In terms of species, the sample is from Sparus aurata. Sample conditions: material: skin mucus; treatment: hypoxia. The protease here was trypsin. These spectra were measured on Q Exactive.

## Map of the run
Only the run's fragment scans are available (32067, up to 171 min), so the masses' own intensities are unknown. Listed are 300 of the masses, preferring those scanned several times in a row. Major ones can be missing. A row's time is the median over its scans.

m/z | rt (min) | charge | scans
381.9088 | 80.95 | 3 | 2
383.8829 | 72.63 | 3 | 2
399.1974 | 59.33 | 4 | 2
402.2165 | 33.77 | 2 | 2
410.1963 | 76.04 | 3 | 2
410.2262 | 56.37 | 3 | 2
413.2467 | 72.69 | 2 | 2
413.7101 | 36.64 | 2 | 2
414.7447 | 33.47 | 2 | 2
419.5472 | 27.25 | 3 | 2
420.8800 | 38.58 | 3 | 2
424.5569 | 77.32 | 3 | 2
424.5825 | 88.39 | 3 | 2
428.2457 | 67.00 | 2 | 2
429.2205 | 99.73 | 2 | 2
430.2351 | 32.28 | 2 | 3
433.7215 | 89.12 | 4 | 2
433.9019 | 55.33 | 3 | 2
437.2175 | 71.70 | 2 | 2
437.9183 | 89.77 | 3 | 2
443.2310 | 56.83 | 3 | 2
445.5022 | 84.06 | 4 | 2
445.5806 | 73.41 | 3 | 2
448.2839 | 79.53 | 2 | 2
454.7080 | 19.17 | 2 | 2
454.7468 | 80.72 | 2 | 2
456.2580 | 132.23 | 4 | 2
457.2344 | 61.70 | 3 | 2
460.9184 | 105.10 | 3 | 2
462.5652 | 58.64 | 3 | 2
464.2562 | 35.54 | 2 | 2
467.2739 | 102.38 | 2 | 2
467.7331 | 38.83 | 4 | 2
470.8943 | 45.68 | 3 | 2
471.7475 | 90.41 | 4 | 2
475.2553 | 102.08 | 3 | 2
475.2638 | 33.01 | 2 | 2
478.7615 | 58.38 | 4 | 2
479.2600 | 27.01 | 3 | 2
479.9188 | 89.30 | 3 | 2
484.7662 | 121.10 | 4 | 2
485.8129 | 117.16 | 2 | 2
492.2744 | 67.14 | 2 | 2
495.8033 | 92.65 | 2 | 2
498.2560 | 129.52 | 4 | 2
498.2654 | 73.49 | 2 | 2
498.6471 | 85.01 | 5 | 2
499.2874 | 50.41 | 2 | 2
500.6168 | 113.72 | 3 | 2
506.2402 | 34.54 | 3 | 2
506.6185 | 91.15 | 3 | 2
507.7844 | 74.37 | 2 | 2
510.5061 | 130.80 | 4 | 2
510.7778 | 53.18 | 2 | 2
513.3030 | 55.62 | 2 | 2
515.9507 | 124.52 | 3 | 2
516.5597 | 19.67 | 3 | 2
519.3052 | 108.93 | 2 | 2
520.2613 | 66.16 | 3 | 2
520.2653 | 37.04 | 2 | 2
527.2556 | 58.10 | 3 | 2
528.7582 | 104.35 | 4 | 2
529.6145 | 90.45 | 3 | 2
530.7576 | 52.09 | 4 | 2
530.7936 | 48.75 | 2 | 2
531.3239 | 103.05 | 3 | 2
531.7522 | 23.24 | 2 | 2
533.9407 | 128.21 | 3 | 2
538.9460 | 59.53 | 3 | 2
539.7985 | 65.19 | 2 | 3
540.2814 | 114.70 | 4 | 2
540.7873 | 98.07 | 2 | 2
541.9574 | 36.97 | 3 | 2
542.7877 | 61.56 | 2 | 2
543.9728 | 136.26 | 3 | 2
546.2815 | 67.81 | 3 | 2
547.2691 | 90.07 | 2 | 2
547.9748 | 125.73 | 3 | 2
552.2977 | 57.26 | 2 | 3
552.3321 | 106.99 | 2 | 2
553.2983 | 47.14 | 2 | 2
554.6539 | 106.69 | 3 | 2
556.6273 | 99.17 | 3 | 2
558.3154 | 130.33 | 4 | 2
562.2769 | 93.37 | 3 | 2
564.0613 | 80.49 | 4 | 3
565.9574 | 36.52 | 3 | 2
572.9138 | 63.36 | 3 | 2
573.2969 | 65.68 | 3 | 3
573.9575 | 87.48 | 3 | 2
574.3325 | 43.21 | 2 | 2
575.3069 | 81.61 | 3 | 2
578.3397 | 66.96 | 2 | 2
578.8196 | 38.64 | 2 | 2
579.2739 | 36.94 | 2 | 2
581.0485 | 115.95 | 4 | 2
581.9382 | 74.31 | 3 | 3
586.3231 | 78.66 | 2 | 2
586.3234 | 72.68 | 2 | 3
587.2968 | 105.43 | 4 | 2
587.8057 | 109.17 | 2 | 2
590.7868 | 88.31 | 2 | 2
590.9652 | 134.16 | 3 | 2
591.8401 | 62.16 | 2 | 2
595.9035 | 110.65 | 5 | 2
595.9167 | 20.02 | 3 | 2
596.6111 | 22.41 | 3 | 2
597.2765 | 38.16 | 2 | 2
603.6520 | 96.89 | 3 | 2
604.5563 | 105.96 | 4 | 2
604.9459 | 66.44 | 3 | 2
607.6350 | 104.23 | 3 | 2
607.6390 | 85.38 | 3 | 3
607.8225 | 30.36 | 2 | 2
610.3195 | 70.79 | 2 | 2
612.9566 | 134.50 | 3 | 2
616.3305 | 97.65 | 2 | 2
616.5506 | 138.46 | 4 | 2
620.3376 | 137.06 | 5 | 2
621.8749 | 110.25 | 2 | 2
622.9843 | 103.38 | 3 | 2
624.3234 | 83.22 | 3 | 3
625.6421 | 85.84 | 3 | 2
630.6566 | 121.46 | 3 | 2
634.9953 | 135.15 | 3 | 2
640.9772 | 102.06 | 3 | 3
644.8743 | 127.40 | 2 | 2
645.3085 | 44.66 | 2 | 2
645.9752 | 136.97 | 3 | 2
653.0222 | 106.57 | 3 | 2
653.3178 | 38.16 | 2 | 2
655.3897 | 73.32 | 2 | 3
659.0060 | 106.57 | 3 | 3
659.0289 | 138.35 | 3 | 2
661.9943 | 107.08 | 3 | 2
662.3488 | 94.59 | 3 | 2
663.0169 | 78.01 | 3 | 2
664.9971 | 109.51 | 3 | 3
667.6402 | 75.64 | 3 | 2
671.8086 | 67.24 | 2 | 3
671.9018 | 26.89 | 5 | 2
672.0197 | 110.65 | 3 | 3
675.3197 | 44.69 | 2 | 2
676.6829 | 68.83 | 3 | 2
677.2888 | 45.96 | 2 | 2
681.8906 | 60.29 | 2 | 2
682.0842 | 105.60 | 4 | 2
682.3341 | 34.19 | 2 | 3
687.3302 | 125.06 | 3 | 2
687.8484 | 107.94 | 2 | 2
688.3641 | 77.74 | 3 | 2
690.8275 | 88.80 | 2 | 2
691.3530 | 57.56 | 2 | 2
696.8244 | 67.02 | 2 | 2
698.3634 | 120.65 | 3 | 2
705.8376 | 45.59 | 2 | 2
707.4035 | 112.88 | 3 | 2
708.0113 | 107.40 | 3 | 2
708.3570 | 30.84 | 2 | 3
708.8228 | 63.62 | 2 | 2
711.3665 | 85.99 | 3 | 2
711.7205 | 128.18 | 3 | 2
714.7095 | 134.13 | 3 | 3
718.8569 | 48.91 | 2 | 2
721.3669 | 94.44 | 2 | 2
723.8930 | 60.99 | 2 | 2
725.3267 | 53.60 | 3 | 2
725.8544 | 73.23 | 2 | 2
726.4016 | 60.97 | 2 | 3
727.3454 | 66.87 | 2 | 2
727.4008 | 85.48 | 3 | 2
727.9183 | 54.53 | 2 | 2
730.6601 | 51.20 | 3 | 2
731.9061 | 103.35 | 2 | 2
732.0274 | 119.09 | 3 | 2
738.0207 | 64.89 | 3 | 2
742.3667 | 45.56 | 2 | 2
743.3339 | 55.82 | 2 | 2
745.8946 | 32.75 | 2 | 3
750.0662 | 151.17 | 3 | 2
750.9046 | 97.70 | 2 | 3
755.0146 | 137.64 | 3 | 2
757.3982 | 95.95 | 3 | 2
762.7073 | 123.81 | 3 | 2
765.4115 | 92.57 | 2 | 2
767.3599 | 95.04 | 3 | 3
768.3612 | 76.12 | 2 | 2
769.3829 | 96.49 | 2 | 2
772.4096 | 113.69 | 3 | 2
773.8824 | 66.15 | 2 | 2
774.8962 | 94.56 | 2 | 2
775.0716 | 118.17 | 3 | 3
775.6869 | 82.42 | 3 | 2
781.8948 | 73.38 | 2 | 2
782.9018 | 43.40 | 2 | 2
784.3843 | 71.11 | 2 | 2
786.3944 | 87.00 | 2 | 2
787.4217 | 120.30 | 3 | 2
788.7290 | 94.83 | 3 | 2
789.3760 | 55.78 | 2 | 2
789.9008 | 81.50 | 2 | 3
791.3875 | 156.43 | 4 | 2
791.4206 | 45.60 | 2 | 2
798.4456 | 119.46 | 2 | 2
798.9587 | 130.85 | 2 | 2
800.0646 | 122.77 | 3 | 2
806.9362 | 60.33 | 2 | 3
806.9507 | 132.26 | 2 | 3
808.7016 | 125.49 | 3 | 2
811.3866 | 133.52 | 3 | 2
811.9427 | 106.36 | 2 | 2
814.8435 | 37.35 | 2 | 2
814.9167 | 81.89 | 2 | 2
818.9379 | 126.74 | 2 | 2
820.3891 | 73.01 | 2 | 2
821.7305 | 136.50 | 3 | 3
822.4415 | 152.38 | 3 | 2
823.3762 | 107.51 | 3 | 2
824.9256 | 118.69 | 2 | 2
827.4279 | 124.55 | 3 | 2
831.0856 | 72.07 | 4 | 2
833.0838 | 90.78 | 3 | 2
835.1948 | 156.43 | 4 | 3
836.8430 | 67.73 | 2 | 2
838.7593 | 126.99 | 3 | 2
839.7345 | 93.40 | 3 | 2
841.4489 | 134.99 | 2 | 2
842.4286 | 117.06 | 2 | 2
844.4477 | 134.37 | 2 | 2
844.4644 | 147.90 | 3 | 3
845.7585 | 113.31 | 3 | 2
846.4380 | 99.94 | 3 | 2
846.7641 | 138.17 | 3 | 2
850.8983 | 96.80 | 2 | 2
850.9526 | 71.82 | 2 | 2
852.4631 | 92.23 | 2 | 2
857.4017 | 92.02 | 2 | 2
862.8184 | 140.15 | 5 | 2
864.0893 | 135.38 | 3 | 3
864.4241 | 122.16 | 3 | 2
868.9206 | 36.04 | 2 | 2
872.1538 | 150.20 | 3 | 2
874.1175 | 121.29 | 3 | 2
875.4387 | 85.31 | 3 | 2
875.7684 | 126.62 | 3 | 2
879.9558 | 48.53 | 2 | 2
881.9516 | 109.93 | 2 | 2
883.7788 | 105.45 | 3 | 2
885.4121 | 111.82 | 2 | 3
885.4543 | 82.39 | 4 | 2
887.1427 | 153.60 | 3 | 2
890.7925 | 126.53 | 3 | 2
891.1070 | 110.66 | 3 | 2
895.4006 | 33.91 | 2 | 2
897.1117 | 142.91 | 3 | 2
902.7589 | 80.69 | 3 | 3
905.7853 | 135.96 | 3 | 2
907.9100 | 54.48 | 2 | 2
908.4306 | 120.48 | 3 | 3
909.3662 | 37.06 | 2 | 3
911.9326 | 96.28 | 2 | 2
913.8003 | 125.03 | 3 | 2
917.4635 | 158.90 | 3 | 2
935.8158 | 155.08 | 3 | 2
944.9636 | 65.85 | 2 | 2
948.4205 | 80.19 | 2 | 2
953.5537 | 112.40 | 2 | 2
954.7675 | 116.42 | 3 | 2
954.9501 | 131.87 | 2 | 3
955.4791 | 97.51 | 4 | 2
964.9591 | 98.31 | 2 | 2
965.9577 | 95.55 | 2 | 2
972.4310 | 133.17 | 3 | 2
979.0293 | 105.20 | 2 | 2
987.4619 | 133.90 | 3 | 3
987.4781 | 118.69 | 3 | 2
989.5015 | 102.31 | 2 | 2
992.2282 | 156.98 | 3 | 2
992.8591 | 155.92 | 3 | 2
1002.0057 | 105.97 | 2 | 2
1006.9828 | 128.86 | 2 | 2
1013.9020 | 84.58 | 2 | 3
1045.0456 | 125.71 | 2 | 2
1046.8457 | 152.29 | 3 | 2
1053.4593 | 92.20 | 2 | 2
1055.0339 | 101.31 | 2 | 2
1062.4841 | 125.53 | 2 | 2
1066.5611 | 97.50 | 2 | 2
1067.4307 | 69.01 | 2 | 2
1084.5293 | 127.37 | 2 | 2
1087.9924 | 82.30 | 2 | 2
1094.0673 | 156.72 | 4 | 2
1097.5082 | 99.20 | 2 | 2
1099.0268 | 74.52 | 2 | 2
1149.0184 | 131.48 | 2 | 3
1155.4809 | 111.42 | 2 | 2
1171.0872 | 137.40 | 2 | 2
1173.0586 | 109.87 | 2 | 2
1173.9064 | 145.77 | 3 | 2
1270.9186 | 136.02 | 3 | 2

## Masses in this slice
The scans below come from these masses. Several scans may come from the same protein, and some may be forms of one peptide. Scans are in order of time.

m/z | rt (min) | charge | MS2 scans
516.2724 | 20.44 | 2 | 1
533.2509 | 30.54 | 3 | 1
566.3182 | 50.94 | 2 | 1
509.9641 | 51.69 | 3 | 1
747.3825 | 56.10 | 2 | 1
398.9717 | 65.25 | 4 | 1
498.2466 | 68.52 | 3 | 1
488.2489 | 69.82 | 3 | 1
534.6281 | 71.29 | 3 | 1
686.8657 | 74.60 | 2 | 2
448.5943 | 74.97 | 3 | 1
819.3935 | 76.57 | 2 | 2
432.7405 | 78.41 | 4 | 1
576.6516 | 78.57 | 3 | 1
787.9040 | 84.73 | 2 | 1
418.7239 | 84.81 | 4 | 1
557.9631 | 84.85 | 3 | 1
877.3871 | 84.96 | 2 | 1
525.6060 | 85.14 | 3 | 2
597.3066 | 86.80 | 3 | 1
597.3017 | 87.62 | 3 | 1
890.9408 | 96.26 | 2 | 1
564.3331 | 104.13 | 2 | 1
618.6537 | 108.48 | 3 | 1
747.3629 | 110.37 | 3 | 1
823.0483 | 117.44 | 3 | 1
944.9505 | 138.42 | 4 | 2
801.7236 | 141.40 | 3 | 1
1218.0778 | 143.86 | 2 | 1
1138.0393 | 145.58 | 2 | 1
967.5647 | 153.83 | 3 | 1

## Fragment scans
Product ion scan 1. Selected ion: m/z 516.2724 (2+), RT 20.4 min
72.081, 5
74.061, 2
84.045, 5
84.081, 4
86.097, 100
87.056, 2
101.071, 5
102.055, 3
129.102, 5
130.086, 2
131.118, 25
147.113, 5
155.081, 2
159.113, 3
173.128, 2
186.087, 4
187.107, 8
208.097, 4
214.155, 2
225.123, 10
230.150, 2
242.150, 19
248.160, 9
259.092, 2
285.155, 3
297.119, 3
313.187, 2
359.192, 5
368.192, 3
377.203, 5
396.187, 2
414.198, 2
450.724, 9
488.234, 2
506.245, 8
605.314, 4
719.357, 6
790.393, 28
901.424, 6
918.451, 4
Suggested sequence: IQANVEETK (prob. 0.99)
Peaks accounted for: immonium V (72.08); immonium T (74.06); immonium E-H2O (84.05); immonium K-NH3 (84.08); immonium L/I (86.10); immonium N (87.06); immonium Q (101.07); immonium E (102.06); y1-H2O+ (129.10); y1-NH3+ (130.09); y1+ (147.11); int AN (186.09); a2+ (214.16); b2-NH3+ (225.12); y2-H2O+ (230.15); b2+ (242.15); y2+ (248.16); int EE (259.09); int ANV (285.16); b3+ (313.19); y3-H2O+ (359.19); y3+ (377.20); int ANVE (414.20); y8-H2O++ (450.72); y4-H2O+ (488.23); y4+ (506.25); y5+ (605.31); y6+ (719.36); y7+ (790.39); y8-NH3+ (901.42); y8+ (918.45)

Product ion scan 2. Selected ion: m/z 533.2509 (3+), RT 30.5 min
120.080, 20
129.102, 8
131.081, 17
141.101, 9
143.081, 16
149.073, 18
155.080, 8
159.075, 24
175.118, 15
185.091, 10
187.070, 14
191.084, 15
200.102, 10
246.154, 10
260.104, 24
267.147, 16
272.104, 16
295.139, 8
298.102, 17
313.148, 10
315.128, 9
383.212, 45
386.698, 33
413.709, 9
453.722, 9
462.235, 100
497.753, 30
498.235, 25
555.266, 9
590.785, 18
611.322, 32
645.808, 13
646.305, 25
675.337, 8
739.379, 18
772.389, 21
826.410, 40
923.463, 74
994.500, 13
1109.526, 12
Suggested sequence: ASMQADAPSQLDHAR (prob. 0.99)
Peaks accounted for: a2+ (131.08); b2+ (159.08); y1+ (175.12); int PS (185.09); int AD (187.07); int QA (200.10); y2+ (246.15); int MQ (260.10); b3-H2O+ (272.10); int PSQ-H2O (295.14); int PSQ (313.15); int QAD (315.13); y3+ (383.21); y7++ (413.71); y8-NH3++ (453.72); y8++ (462.24); y9++ (497.75); y4+ (498.24); y10++ (555.27); y11++ (590.79); y5+ (611.32); y12-H2O++ (645.81); y12-NH3++ (646.31); y6+ (739.38); y7+ (826.41); y8+ (923.46); y9+ (994.50); y10+ (1109.53)

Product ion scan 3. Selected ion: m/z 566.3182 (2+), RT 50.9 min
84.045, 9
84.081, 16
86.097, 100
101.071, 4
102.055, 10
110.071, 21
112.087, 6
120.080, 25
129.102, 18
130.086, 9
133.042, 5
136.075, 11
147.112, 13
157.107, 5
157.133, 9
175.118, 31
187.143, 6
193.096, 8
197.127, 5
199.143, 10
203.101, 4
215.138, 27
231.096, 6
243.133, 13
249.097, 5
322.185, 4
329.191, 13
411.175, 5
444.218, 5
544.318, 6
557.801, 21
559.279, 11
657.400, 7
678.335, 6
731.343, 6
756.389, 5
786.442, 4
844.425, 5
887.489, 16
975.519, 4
Suggested sequence: RFESPNILR (prob. 0.99)
Peaks accounted for: immonium E-H2O (84.05); immonium L/I (86.10); immonium E (102.06); immonium R-NH3 (112.09); immonium F (120.08); y1-H2O+ (157.11); y1+ (175.12); prec-NH3++ (557.80); b6+ (731.34); b7+ (844.43); y8+ (975.52)

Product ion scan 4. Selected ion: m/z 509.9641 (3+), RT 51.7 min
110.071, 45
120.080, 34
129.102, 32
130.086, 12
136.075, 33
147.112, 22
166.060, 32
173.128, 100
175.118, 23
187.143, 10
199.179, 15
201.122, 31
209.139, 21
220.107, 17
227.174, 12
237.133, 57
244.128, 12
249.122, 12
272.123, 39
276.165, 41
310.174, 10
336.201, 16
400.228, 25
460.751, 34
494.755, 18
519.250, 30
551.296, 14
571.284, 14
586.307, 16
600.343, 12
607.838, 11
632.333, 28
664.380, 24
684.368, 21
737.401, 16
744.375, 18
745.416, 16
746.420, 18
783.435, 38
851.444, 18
Suggested sequence: TVLLLHNHTVPQR (prob. 0.99)
Peaks accounted for: immonium H (110.07); a2+ (173.13); y1+ (175.12); b2+ (201.12); y3+ (400.23); y8++ (494.76); y9++ (551.30); y5+ (600.34); y10++ (607.84); y11++ (664.38); y6+ (737.40); y7+ (851.44)

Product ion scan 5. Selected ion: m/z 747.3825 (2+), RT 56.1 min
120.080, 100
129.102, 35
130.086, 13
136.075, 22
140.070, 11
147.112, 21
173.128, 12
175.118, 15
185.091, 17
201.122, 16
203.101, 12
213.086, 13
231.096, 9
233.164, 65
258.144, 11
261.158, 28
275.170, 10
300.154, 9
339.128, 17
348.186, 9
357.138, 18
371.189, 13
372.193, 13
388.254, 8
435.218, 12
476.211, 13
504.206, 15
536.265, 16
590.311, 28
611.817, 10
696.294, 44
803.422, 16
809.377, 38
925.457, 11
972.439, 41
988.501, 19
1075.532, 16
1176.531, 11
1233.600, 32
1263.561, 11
Suggested sequence: FLGTSGQNVSDIQK (prob. 0.99)
Peaks accounted for: immonium F (120.08); y1-H2O+ (129.10); y1-NH3+ (130.09); y1+ (147.11); a2+ (233.16); y2-NH3+ (258.14); b2+ (261.16); y2+ (275.17); y3+ (388.25); y5+ (590.31); y7+ (803.42); y9+ (988.50); y10+ (1075.53); y12+ (1233.60)
Probable co-eluting peptide: ETSGFYIC(+57.02)TSSNK, charge 2, m/z 747.33; its peaks: b2+ (231.10); y3+ (348.19); y4+ (435.22); y5+ (536.27); y6+ (696.29); y7+ (809.38); y8+ (972.44); y10+ (1176.53); y11+ (1263.56)

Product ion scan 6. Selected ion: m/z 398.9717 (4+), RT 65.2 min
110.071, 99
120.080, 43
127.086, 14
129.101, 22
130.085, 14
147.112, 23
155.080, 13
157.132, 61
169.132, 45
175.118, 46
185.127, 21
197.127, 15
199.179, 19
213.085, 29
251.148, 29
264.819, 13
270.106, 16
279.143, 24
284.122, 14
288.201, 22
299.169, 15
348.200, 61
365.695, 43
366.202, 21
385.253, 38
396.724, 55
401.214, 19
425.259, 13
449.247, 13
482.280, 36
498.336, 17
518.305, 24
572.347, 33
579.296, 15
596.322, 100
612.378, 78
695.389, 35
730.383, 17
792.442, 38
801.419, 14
Suggested sequence: PIHLGPDAPVNGHIR (prob. 0.99)
Peaks accounted for: immonium H (110.07); int GP-CO (127.09); int GP (155.08); int PV-CO (169.13); y1+ (175.12); int PV (197.13); int PD (213.09); int IH (251.15); y7+++ (264.82); int GPD (270.11); int PDA (284.12); y2+ (288.20); b3+ (348.20); b7++ (365.70); y7++ (396.72); b8++ (401.21); y3+ (425.26); y4+ (482.28); b5+ (518.31); y5-NH3+ (579.30); y5+ (596.32); y6+ (695.39); b7+ (730.38); y7+ (792.44); b8+ (801.42)

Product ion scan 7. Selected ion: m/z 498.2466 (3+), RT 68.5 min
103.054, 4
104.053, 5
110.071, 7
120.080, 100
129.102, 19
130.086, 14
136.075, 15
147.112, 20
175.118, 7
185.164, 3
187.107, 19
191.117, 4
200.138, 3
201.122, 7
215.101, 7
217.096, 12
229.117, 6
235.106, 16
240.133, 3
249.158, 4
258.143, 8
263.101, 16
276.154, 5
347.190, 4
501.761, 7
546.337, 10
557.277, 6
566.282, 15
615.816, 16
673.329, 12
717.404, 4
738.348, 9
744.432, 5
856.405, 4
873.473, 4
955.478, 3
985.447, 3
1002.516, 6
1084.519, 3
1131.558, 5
Suggested sequence: FDVEEEGRALAEK (prob. 0.99)
Peaks accounted for: immonium F (120.08); y1-H2O+ (129.10); y1-NH3+ (130.09); y1+ (147.11); int DV-CO (187.11); int VE-CO (201.12); int DV (215.10); int VE (229.12); a2+ (235.11); y2-H2O+ (258.14); b2+ (263.10); y2+ (276.15); y3+ (347.19); y9++ (501.76); y10-H2O++ (557.28); y10++ (566.28); y11++ (615.82); y12++ (673.33); y7+ (744.43); y8+ (873.47); y9+ (1002.52); y10+ (1131.56)

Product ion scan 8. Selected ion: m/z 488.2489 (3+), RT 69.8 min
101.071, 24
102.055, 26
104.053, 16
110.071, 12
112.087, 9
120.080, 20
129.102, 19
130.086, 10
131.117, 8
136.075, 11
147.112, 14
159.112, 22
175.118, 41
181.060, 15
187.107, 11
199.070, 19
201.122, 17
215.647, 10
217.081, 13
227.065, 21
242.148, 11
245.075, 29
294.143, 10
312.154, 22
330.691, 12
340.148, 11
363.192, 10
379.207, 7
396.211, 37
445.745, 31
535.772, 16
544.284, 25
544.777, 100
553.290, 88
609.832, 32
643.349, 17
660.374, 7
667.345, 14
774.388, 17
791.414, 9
Suggested sequence: EDIQSVMTEVRR (prob. 0.99)
Peaks accounted for: immonium Q (101.07); a1+ (102.06); immonium M (104.05); immonium R-NH3 (112.09); int SV-CO (159.11); y1+ (175.12); int SV (187.11); y3++ (215.65); a2+ (217.08); b2-H2O+ (227.07); int IQ (242.15); b2+ (245.08); y5++ (330.69); b3-H2O+ (340.15); y6++ (396.21); y7++ (445.75); y9-H2O++ (544.28); y9-NH3++ (544.78); y9++ (553.29); y10++ (609.83); y5-NH3+ (643.35); y5+ (660.37); y11++ (667.35); y6-NH3+ (774.39); y6+ (791.41)

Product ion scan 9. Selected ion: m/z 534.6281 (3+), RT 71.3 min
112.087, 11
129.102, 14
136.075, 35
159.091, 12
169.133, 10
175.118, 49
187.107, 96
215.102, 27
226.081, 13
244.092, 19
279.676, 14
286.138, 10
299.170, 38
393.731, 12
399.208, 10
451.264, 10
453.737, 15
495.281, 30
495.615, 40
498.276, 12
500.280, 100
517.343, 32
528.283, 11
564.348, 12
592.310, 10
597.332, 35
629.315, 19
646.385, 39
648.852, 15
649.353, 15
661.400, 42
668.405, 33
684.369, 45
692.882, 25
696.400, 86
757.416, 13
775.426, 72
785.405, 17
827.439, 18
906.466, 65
Suggested sequence: TRLEPVMEELRTK (prob. 0.99)
Peaks accounted for: immonium R-NH3 (112.09); y1-H2O+ (129.10); b5++ (299.17); y7++ (453.74); b4+ (500.28); y4+ (517.34); b5+ (597.33); y5+ (646.39); a6+ (668.41); b6+ (696.40); y6-H2O+ (757.42); y6+ (775.43); b7+ (827.44); y7+ (906.47)

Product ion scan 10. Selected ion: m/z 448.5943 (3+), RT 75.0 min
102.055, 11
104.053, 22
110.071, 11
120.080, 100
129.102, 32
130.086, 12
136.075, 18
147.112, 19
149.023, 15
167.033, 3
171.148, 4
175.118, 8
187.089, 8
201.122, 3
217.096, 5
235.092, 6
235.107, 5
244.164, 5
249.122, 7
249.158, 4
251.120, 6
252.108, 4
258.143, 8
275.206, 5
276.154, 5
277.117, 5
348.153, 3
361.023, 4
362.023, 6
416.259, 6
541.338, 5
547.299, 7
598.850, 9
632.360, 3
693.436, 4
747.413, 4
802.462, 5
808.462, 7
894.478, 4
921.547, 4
Suggested sequence: FDNLRPLVIEK (prob. 0.90)
Peaks accounted for: immonium E (102.06); immonium F (120.08); y1-H2O+ (129.10); y1-NH3+ (130.09); y1+ (147.11); a2+ (235.11); y2-H2O+ (258.14); y2+ (276.15); y9++ (541.34); y10++ (598.85)

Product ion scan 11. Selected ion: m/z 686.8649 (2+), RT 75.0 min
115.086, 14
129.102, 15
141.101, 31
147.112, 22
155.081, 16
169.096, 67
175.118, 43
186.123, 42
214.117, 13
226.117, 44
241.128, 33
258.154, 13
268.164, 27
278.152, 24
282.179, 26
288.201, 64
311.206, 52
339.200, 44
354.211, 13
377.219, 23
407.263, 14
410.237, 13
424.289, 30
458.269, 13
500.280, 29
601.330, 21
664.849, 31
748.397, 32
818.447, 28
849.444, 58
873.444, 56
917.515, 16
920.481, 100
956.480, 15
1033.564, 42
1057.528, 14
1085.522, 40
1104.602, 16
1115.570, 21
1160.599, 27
Suggested sequence: TRLEPVMEELR (prob. 0.99)
Peaks accounted for: y1+ (175.12); b2-NH3+ (241.13); b2+ (258.15); y2+ (288.20); b3-NH3+ (354.21); b4+ (500.28); y7+ (873.44); b8+ (956.48); a9+ (1057.53); b9+ (1085.52); y9+ (1115.57)
Probable co-eluting peptide: LGPALATGNTVVMK, charge 2, m/z 686.39; its peaks: y1+ (147.11); b3+ (268.16); y2+ (278.15); b4+ (339.20); y3+ (377.22); y7+ (748.40); y8+ (849.44); y9+ (920.48); y10+ (1033.56); y11+ (1104.60)

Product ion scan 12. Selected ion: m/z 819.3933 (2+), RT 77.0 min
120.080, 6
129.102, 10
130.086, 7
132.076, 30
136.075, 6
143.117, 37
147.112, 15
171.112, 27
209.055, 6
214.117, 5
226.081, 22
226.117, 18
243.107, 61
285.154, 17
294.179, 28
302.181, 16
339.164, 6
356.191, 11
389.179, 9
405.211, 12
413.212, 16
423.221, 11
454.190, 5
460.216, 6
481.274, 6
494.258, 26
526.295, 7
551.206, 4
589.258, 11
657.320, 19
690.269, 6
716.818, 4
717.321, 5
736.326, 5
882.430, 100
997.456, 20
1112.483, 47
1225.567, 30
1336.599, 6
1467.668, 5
Suggested sequence: AVNQLDDPQYAEFK (prob. 0.99)
Peaks accounted for: immonium F (120.08); y1-H2O+ (129.10); y1-NH3+ (130.09); immonium Y (136.08); a2+ (143.12); y1+ (147.11); b2+ (171.11); int VN (214.12); int PQ (226.12); int NQ (243.11); b3+ (285.15); y2+ (294.18); int NQL (356.19); int PQY (389.18); y3-H2O+ (405.21); b4+ (413.21); y3+ (423.22); int PQYA (460.22); y4+ (494.26); b5+ (526.30); int PQYAE (589.26); y5+ (657.32); int PQYAEF (736.33); y7+ (882.43); y8+ (997.46); y9+ (1112.48); y10+ (1225.57); y11-NH3+ (1336.60); y12+ (1467.67)

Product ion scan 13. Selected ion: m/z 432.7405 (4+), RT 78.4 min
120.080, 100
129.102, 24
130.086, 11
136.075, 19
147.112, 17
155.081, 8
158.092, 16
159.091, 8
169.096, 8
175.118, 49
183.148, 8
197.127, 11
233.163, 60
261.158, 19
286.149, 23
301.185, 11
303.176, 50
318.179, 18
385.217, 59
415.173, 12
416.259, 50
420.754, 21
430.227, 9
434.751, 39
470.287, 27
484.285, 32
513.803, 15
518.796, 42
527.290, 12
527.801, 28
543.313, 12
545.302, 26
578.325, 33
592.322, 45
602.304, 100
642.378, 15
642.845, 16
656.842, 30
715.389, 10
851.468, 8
Suggested sequence: VRDRLEVVSEELQR (prob. 0.99)
Peaks accounted for: b2-NH3++ (120.08); y1-NH3+ (158.09); y1+ (175.12); y2-NH3+ (286.15); y2+ (303.18); b6++ (385.22); y3+ (416.26); b7++ (434.75); b8++ (484.29); b9-H2O++ (518.80); y4-H2O+ (527.29); b9++ (527.80); y4+ (545.30); b10++ (592.32); b11++ (656.84); b7-NH3+ (851.47)

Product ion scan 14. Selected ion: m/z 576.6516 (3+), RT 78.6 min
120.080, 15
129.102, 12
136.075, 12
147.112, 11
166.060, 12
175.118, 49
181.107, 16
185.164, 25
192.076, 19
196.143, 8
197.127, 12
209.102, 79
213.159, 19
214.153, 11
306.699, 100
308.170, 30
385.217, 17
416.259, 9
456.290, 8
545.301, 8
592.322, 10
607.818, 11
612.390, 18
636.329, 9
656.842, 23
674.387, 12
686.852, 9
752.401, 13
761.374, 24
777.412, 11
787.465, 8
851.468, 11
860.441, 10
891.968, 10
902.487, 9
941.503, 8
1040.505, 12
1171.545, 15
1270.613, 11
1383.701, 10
Same neutral mass as scan 13, at another charge and at about the same time. The peaks in common include scan 13's b6++, b10++, b11++, y1+, y3+ and y4+.
Suggested sequence: VRDRLEVVSEELQR (prob. 0.90)
Peaks accounted for: b2-NH3++ (120.08); y1+ (175.12); b6++ (385.22); y3+ (416.26); y4+ (545.30); b10++ (592.32); b11++ (656.84); b6-NH3+ (752.40); y6+ (761.37); b13++ (777.41); b7-NH3+ (851.47); y7+ (860.44); y8-H2O+ (941.50)

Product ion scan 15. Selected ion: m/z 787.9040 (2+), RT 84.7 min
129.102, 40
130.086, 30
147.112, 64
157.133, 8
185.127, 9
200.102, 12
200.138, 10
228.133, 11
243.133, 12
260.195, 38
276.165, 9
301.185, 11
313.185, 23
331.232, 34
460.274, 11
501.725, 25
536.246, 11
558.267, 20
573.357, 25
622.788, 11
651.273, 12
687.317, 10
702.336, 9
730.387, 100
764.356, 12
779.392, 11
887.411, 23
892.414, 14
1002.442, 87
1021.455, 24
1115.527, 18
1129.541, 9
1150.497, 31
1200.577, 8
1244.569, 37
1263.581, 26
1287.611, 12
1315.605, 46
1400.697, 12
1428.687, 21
Suggested sequence: DTRESLNADLEALK (prob. 0.99)
Peaks accounted for: y1-H2O+ (129.10); y1-NH3+ (130.09); y1+ (147.11); int AL-CO (157.13); int AL (185.13); int LN-CO (200.14); int LN (228.13); int LE (243.13); y2+ (260.20); y3+ (331.23); y4+ (460.27); b9++ (501.73); b10++ (558.27); y5+ (573.36); b11++ (622.79); b6+ (702.34); y13++ (730.39); prec-NH3++ (779.39); b8+ (887.41); b9+ (1002.44); b10+ (1115.53); b11+ (1244.57); a12+ (1287.61); b12+ (1315.61); a13+ (1400.70); b13+ (1428.69)

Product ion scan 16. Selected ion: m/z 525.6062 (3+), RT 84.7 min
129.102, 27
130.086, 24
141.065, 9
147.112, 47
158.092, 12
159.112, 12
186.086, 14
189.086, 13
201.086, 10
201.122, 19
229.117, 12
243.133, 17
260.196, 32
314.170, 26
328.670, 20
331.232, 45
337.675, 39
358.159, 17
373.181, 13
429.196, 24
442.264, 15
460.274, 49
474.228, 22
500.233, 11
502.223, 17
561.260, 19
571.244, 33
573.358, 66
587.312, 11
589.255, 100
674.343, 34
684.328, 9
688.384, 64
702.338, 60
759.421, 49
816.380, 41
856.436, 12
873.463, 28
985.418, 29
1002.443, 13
Same neutral mass as scan 15, in a different charge state and at about the same time. The peaks in common include scan 15's b6+, b9+, y1+, y2+, y3+, y4+ and y5+.
Suggested sequence: DTRESLNADLEALK (prob. 0.99)
Peaks accounted for: y1-H2O+ (129.10); y1-NH3+ (130.09); y1+ (147.11); int NA-CO (158.09); int NA (186.09); a2+ (189.09); int EA (201.09); int SL (201.12); int DL (229.12); int LE (243.13); y2+ (260.20); int LEA (314.17); y3+ (331.23); int DLE (358.16); b3+ (373.18); int ADLE (429.20); y4-H2O+ (442.26); y4+ (460.27); a4+ (474.23); b4+ (502.22); a5+ (561.26); b5-H2O+ (571.24); y5+ (573.36); b5+ (589.26); a6+ (674.34); b6-H2O+ (684.33); y6+ (688.38); b6+ (702.34); y7+ (759.42); b7+ (816.38); y8-NH3+ (856.44); y8+ (873.46); b9-NH3+ (985.42); b9+ (1002.44)

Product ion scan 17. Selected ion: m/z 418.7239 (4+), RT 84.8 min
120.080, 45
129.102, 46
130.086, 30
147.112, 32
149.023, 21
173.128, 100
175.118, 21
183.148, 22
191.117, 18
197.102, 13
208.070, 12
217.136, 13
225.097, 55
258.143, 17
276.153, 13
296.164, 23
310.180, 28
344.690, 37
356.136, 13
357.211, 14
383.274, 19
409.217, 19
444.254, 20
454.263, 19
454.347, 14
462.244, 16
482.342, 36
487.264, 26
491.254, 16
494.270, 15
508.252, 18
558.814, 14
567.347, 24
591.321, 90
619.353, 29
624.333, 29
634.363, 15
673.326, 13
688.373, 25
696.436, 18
Suggested sequence: SLSHMLTVRLEEEK (prob. 0.90)
Peaks accounted for: y1-H2O+ (129.10); y1-NH3+ (130.09); y1+ (147.11); a2+ (173.13); y2-H2O+ (258.14); y2+ (276.15); int SHM (356.14); y11+++ (462.24); y12+++ (491.25); y9++ (558.81); y10++ (624.33)

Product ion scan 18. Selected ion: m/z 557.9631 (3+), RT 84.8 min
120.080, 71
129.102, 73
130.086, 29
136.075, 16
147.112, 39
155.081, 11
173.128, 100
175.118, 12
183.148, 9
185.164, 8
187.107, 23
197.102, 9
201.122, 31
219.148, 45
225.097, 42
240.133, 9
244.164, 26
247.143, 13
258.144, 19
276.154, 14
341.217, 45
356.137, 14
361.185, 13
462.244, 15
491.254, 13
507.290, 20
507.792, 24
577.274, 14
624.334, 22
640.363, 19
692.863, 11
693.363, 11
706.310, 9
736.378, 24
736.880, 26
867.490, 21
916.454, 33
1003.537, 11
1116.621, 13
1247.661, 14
Same neutral mass as scan 17, at another charge and at about the same time. The peaks in common include scan 17's y1+, y2+, y10++, y11+++ and y12+++.
Suggested sequence: SLSHMLTVRLEEEK (prob. 0.99)
Peaks accounted for: y1-H2O+ (129.10); y1-NH3+ (130.09); y1+ (147.11); a2+ (173.13); b2+ (201.12); y2-H2O+ (258.14); y2+ (276.15); int SHM (356.14); y11+++ (462.24); y12+++ (491.25); y10++ (624.33); y11++ (692.86); y11++ isotope (693.36); y12++ (736.38); y12++ isotope (736.88); y8+ (1003.54); y9+ (1116.62); y10+ (1247.66)
Probable co-eluting peptide: FVNLGIEPPK, charge 2, m/z 557.32; its peaks: y2+ (244.16); b2+ (247.14); y3+ (341.22); b3+ (361.19); y6+ (640.36); y8+ (867.49)

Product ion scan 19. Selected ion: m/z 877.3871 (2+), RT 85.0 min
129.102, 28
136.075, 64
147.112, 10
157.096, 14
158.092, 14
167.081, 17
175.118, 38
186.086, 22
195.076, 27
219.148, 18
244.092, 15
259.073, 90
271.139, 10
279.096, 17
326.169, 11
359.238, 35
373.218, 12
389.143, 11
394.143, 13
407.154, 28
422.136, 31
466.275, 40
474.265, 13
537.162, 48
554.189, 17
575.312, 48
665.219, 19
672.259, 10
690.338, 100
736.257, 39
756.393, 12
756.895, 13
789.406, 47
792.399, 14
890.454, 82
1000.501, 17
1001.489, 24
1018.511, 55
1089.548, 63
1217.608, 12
Suggested sequence: (-17.03)-QM(+15.99)YDQAQTVDTDALR (prob. 0.99)
Peaks accounted for: immonium Y (136.08); y1-NH3+ (158.09); y1+ (175.12); b2-CH4SO+ (195.08); int DQ (244.09); b2+ (259.07); int YD (279.10); y3+ (359.24); a3+ (394.14); int YDQ (407.15); b3+ (422.14); y4+ (474.27); b4+ (537.16); int M(+15.99)YDQ (554.19); y5+ (575.31); b5+ (665.22); b6-CH4SO+ (672.26); y6+ (690.34); b6+ (736.26); y7+ (789.41); y8+ (890.45); y9-H2O+ (1000.50); y9-NH3+ (1001.49); y9+ (1018.51); y10+ (1089.55); y11+ (1217.61)

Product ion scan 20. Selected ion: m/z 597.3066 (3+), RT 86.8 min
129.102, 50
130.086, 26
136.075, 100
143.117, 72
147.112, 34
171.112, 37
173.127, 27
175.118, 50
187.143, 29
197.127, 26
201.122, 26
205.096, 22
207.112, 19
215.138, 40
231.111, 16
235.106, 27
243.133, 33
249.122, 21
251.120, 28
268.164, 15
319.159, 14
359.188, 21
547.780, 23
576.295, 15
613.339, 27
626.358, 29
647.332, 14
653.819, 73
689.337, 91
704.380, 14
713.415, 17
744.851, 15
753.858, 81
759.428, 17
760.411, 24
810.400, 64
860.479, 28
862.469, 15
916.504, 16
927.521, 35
Suggested sequence: GILEAPDRLEAAESYR (prob. 0.90)
Peaks accounted for: immonium Y (136.08); a2+ (143.12); b2+ (171.11); y1+ (175.12); int LE-CO (215.14); int LE (243.13); y9++ (547.78); y11++ (653.82); y12++ (689.34); y13-H2O++ (744.85); y13++ (753.86); y14++ (810.40)

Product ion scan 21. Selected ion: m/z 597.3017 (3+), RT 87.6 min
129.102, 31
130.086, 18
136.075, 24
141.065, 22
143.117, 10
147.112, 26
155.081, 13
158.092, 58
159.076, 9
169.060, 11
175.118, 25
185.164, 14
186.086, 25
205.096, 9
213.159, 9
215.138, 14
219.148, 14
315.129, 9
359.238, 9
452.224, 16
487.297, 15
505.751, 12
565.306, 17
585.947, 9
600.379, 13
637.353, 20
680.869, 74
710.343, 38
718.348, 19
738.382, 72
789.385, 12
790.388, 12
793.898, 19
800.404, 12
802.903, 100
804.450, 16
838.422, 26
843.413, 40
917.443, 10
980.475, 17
Suggested sequence: NAEDSGVRETMLQALR (prob. 0.99)
Peaks accounted for: a2+ (158.09); b2-NH3+ (169.06); y1+ (175.12); b2+ (186.09); b3+ (315.13); y3+ (359.24); y4+ (487.30); y5+ (600.38); y11++ (637.35); y12++ (680.87); y13++ (738.38); y14-H2O++ (793.90); y14++ (802.90); y15++ (838.42)

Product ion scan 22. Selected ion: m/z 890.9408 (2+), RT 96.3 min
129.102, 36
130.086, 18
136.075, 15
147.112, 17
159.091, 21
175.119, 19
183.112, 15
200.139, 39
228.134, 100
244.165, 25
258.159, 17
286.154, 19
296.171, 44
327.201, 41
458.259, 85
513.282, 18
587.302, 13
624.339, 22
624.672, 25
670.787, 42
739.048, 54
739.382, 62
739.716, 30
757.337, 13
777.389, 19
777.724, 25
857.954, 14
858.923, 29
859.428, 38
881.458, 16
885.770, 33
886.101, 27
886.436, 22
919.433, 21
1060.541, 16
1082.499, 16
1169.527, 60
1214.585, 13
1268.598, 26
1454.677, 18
Suggested sequence: LNVWVSYSSSAEPVDK (prob. 0.99)
Peaks accounted for: y1-H2O+ (129.10); y1-NH3+ (130.09); immonium Y (136.08); y1+ (147.11); immonium W (159.09); a2+ (200.14); b2+ (228.13); int VW-CO (258.16); int VW (286.15); b3+ (327.20); y4+ (458.26); b4+ (513.28); y5+ (587.30); y9+ (919.43); y10+ (1082.50); y11+ (1169.53); y12+ (1268.60); y13+ (1454.68)

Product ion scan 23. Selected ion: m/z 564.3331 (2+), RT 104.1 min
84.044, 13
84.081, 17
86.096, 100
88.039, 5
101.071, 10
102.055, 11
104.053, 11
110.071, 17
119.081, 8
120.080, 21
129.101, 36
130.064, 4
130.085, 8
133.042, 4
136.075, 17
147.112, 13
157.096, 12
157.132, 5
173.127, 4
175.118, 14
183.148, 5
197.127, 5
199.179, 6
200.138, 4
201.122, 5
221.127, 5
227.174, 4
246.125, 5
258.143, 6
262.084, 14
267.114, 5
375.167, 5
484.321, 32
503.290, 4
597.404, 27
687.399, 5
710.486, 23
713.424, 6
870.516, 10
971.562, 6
Suggested sequence: GVTC(+57.02)ILPVLR (prob. 0.99)
Peaks accounted for: immonium L/I (86.10); a2+ (129.10); immonium C(cam) (133.04); b2+ (157.10); int VT-CO (173.13); y1+ (175.12); int PV (197.13); int IL-CO (199.18); int VT (201.12); int IL (227.17); b3+ (258.14); int TC(+57.02) (262.08); int TC(+57.02)I (375.17); y4+ (484.32); y5+ (597.40); y6+ (710.49); y7+ (870.52); y8+ (971.56)

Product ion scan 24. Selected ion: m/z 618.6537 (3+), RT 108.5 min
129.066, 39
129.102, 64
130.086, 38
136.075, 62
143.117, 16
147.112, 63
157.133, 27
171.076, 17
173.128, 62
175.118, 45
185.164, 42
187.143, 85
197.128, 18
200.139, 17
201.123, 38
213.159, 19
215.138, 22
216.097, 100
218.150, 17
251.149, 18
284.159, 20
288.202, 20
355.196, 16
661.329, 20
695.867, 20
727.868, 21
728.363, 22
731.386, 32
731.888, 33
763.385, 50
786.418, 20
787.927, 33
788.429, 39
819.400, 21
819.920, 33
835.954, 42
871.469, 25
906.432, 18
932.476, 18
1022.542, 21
Suggested sequence: TNLAQRIEEM(+15.99)YTQIK (prob. 0.90)
Peaks accounted for: y1-H2O+ (129.10); y1-NH3+ (130.09); immonium Y (136.08); y1+ (147.11); b2+ (216.10); y11-CH4SO++ (695.87); y11++ (727.87); y12-CH4SO++ (731.39); y12-CH4SO++ isotope (731.89); y12++ (763.39); y13-CH4SO++ (787.93); y13-CH4SO++ isotope (788.43); y13++ (819.92)

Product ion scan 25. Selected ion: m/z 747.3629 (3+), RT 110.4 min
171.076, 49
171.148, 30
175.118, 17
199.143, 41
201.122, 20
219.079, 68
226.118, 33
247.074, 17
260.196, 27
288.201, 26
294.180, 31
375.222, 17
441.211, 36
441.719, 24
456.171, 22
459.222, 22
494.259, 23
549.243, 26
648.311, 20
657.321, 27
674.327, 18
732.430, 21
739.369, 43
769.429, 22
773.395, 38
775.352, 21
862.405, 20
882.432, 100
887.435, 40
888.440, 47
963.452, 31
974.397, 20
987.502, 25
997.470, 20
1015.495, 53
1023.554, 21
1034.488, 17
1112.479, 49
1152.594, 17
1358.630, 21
Against scan 12, this peptide measures about 602.29 Da heavier. Recurring here: scan 12's y2+, y4+, y5+, y7+ and y9+. Moved by the same mass: that scan's b2+ to 773.40 (b7+ here), b3+ to 887.44 (b8+ here), b4+ to 1015.50 (b9+ here).
Suggested sequence: DMSLRAVNQLDDPQYAEFK (prob. 0.99)
Peaks accounted for: int SL (201.12); a2+ (219.08); int PQ (226.12); b2+ (247.07); y2+ (294.18); y7++ (441.72); int DDPQ (456.17); y4+ (494.26); y5+ (657.32); b6+ (674.33); b7+ (773.40); y13-NH3++ (775.35); y7+ (882.43); b8+ (887.44); y15-H2O++ (888.44); a9+ (987.50); b9+ (1015.50); y9+ (1112.48); b12+ (1358.63)

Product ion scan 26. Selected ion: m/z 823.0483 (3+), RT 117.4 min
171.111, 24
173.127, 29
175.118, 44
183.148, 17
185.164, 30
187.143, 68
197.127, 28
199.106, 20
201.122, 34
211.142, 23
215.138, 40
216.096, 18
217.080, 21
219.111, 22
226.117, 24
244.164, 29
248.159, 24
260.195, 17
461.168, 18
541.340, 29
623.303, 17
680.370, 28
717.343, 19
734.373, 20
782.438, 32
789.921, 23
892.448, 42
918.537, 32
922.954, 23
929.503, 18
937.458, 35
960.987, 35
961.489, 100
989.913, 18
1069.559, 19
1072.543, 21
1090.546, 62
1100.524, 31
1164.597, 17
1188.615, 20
Suggested sequence: TLQGSVSPM(+15.99)TDSFYNTVM(+15.99)EVTK (prob. 0.60)
Peaks accounted for: a2+ (187.14); b2-H2O+ (197.13); b2+ (215.14); y2+ (248.16); int PM(+15.99)TD (461.17); y5+ (623.30); y8+ (937.46); y9+ (1100.52)

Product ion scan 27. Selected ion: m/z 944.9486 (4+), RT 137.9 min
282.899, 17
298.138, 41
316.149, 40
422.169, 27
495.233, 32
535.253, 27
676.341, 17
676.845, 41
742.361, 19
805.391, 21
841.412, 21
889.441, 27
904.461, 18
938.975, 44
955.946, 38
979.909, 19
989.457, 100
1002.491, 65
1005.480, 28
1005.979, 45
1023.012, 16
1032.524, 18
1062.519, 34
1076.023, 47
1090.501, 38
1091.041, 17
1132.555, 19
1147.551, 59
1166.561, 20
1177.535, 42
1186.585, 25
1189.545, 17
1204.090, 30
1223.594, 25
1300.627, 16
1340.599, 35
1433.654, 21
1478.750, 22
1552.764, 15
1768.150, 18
Suggested sequence: KPEFIHMSPGVQ(+0.98)MQAGGDVLGQQYSTPEEVLC(+57.02)DK (prob. 0.35); KPEFIHMSPGVQMQAGGDVLGQQYSTPEEVLC(+57.02)DK picked at isotope +1 (prob. 0.15); KPEFIHMSPGVQMQAGGDVLGQ(+0.98)QYSTPEEVLC(+57.02)DK (prob. 0.05)
Peaks accounted for (first sequence): y3+ (422.17); y8++ (495.23); y4+ (535.25); b12++ (676.85); b13++ (742.36); y8+ (989.46); b28+++ (1005.48); b19++ (1005.98); b20++ (1062.52); y9+ (1090.50); b21++ (1091.04); y21++ (1147.55); y10+ (1177.54); b24++ (1300.63); y11+ (1340.60)

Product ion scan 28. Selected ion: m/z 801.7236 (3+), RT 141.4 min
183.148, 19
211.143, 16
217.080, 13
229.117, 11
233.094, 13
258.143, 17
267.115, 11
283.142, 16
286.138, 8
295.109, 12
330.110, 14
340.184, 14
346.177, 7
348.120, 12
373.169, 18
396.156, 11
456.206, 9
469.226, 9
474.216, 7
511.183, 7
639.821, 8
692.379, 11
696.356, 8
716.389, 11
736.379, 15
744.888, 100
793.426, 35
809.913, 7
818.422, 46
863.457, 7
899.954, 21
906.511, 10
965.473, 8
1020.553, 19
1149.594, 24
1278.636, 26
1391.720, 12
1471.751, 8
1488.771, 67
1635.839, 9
Suggested sequence: SGLDTMYFPLEENITNQFRK (prob. 0.99)
Peaks accounted for: int PL-CO (183.15); int PL (211.14); int DT (217.08); int LD (229.12); int TM (233.09); b3+ (258.14); int MY-CO (267.12); int GLD (286.14); int MY (295.11); int DTM-H2O (330.11); int PLE (340.18); int DTM (348.12); b4+ (373.17); int TMY (396.16); b5-H2O+ (456.21); int PLEE (469.23); b5+ (474.22); int DTMY (511.18); y10++ (639.82); y5+ (692.38); y11++ (696.36); y12-NH3++ (736.38); y12++ (744.89); y6+ (793.43); y13-NH3++ (809.91); y13++ (818.42); y14++ (899.95); y7+ (906.51); y15++ (965.47); y8+ (1020.55); y9+ (1149.59); y10+ (1278.64); y11+ (1391.72); y12-NH3+ (1471.75); y12+ (1488.77); y13+ (1635.84)

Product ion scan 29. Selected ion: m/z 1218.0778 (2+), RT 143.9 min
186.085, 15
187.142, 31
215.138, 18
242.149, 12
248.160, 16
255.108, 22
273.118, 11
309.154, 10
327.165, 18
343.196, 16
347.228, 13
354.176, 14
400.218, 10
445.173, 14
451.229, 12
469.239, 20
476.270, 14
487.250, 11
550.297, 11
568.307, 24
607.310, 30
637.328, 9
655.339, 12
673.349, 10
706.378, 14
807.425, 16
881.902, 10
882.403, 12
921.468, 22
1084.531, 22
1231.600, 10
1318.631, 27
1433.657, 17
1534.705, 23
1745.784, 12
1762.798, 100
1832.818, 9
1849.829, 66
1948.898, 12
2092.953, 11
Suggested sequence: TLQGSVSPMTDSFYNTVMEVTK (prob. 0.99)
Peaks accounted for: int QG (186.09); a2+ (187.14); b2+ (215.14); int LQ (242.15); y2+ (248.16); int QGS-H2O (255.11); int QGS (273.12); b3+ (343.20); y3+ (347.23); b4+ (400.22); int PMTD (445.17); b5-H2O+ (469.24); y4+ (476.27); b5+ (487.25); b6-H2O+ (568.31); y5+ (607.31); b7-H2O+ (655.34); b7+ (673.35); y6+ (706.38); y7+ (807.43); y15++ (881.90); y15++ isotope (882.40); y8+ (921.47); y9+ (1084.53); y10+ (1231.60); y11+ (1318.63); y12+ (1433.66); y13+ (1534.71); y15-NH3+ (1745.78); y15+ (1762.80); y16-NH3+ (1832.82); y16+ (1849.83); y17+ (1948.90); y19+ (2092.95)

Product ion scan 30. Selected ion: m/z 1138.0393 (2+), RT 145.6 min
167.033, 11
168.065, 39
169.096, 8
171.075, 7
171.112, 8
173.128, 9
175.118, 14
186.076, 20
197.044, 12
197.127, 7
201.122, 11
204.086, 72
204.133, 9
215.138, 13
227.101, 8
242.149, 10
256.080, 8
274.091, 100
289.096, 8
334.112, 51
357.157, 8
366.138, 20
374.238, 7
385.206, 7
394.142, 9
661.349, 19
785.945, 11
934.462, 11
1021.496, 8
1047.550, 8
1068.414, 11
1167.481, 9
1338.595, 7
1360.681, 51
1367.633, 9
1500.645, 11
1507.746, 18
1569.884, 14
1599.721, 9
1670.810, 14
Relative to scan 28, this peptide measures about 128.08 Da lighter. Moved by the same mass: that scan's y9+ to 1021.50 (y8+ here), y12+ to 1360.68 (y11+ here), y13+ to 1507.75 (y12+ here).
Suggested sequence: SGLDTMYFPLEENITNQFR (prob. 0.90)
Peaks accounted for: y1+ (175.12); y8+ (1021.50); y11+ (1360.68); y12+ (1507.75); y13+ (1670.81)

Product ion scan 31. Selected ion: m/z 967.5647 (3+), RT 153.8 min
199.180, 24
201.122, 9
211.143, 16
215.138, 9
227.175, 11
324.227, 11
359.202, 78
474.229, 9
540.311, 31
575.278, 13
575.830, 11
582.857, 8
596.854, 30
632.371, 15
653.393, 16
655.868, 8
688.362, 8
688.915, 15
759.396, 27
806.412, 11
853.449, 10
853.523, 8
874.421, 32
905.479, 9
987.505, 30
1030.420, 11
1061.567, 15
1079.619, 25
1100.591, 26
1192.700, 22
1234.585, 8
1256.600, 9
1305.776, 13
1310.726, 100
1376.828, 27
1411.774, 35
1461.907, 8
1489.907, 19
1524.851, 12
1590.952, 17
Suggested sequence: LIGSVIRNPEILAITPILLDALTDPSR (prob. 0.99)
Peaks accounted for: a2+ (199.18); int PI (211.14); int IT (215.14); b2+ (227.18); int PIL (324.23); y3+ (359.20); y4+ (474.23); b10++ (540.31); y5+ (575.28); b11++ (596.85); b12++ (653.39); y12++ (655.87); y6+ (688.36); b13++ (688.92); y7+ (759.40); b8+ (853.52); y8+ (874.42); y9+ (987.51); b10+ (1079.62); y10+ (1100.59); b11+ (1192.70); b12+ (1305.78); y12+ (1310.73); b13+ (1376.83); y13+ (1411.77); a14+ (1461.91); b14+ (1489.91); y14+ (1524.85); b15+ (1590.95)

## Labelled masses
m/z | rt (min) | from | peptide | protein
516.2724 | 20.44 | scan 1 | IQANVEETK | apoa1
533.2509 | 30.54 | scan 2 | ASMQADAPSQLDHAR | apoa1
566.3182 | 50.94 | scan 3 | RFESPNILR | MLKL
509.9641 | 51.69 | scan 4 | TVLLLHNHTVPQR | GCN1
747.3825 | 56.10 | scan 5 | FLGTSGQNVSDIQK | POLD2
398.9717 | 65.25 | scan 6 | PIHLGPDAPVNGHIR | COPB1
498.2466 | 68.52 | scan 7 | FDVEEEGRALAEK | GCN1
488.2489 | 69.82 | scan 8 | EDIQSVMTEVRR | COPB1
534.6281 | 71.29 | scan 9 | TRLEPVMEELRTK | apoa1
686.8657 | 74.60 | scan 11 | TRLEPVMEELR | apoa1
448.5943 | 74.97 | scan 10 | FDNLRPLVIEK | COPB1
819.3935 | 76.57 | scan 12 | AVNQLDDPQYAEFK | apoa1
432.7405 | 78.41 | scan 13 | VRDRLEVVSEELQR | rpz4
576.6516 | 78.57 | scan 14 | VRDRLEVVSEELQR | rpz4
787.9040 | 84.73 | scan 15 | DTRESLNADLEALK | a variant or close relative of apoa1
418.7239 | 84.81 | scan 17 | SLSHMLTVRLEEEK | COPB1
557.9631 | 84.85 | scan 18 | SLSHMLTVRLEEEK | COPB1
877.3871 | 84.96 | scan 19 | (-17.03)-QM(+15.99)YDQAQTVDTDALR | apoa1
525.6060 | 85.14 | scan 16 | DTRESLNADLEALK | a variant or close relative of apoa1
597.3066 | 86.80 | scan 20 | GILEAPDRLEAAESYR | UMPS
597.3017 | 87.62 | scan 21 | NAEDSGVRETMLQALR | GCN1
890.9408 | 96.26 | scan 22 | LNVWVSYSSSAEPVDK | rpz4
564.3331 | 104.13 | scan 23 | GVTC(+57.02)ILPVLR | GCN1
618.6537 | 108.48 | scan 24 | TNLAQRIEEM(+15.99)YTQIK | apoa1
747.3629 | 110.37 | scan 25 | DMSLRAVNQLDDPQYAEFK | apoa1
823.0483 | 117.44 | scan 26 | TLQGSVSPM(+15.99)TDSFYNTVM(+15.99)EVTK (uncertain) | apoa1, if the peptide is right
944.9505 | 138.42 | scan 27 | KPEFIHMSPGVQ(+0.98)MQAGGDVLGQQYSTPEEVLC(+57.02)DK (only a guess) | UMPS, if the peptide is right
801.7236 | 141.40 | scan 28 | SGLDTMYFPLEENITNQFRK | rpz4
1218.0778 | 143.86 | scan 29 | TLQGSVSPMTDSFYNTVMEVTK | apoa1
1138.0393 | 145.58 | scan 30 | SGLDTMYFPLEENITNQFR | rpz4
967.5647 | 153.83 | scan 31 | LIGSVIRNPEILAITPILLDALTDPSR | GCN1

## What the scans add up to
- Scans 1, 2, 9, 11, 12, 15, 16, 19, 24, 25 and 29: 10 peptides of Apolipoprotein A-I (apoa1, O42175) or of its close relatives. Scan 26 may belong here too.
- Scans 4, 7, 21, 23 and 31: 5 peptides of GCN1 activator of EIF2AK4 (GCN1, A0A671VNW3). These scans cover residues 938-950, 1121-1133, 1550-1576, 2244-2253 and 2378-2393 of its 2656 residues.
- Scans 6, 8, 10, 17 and 18: 4 peptides of Coatomer subunit beta (COPB1, A0A671UWT9). These scans cover residues 431-441, 470-481, 638-651 and 914-928 of its 953 residues.
- Scans 13, 14, 22, 28 and 30: 4 peptides of Rapunzel 4 (rpz4, A0A671W923). These scans cover residues 70-83, 91-110 and 309-324 of its 391 residues.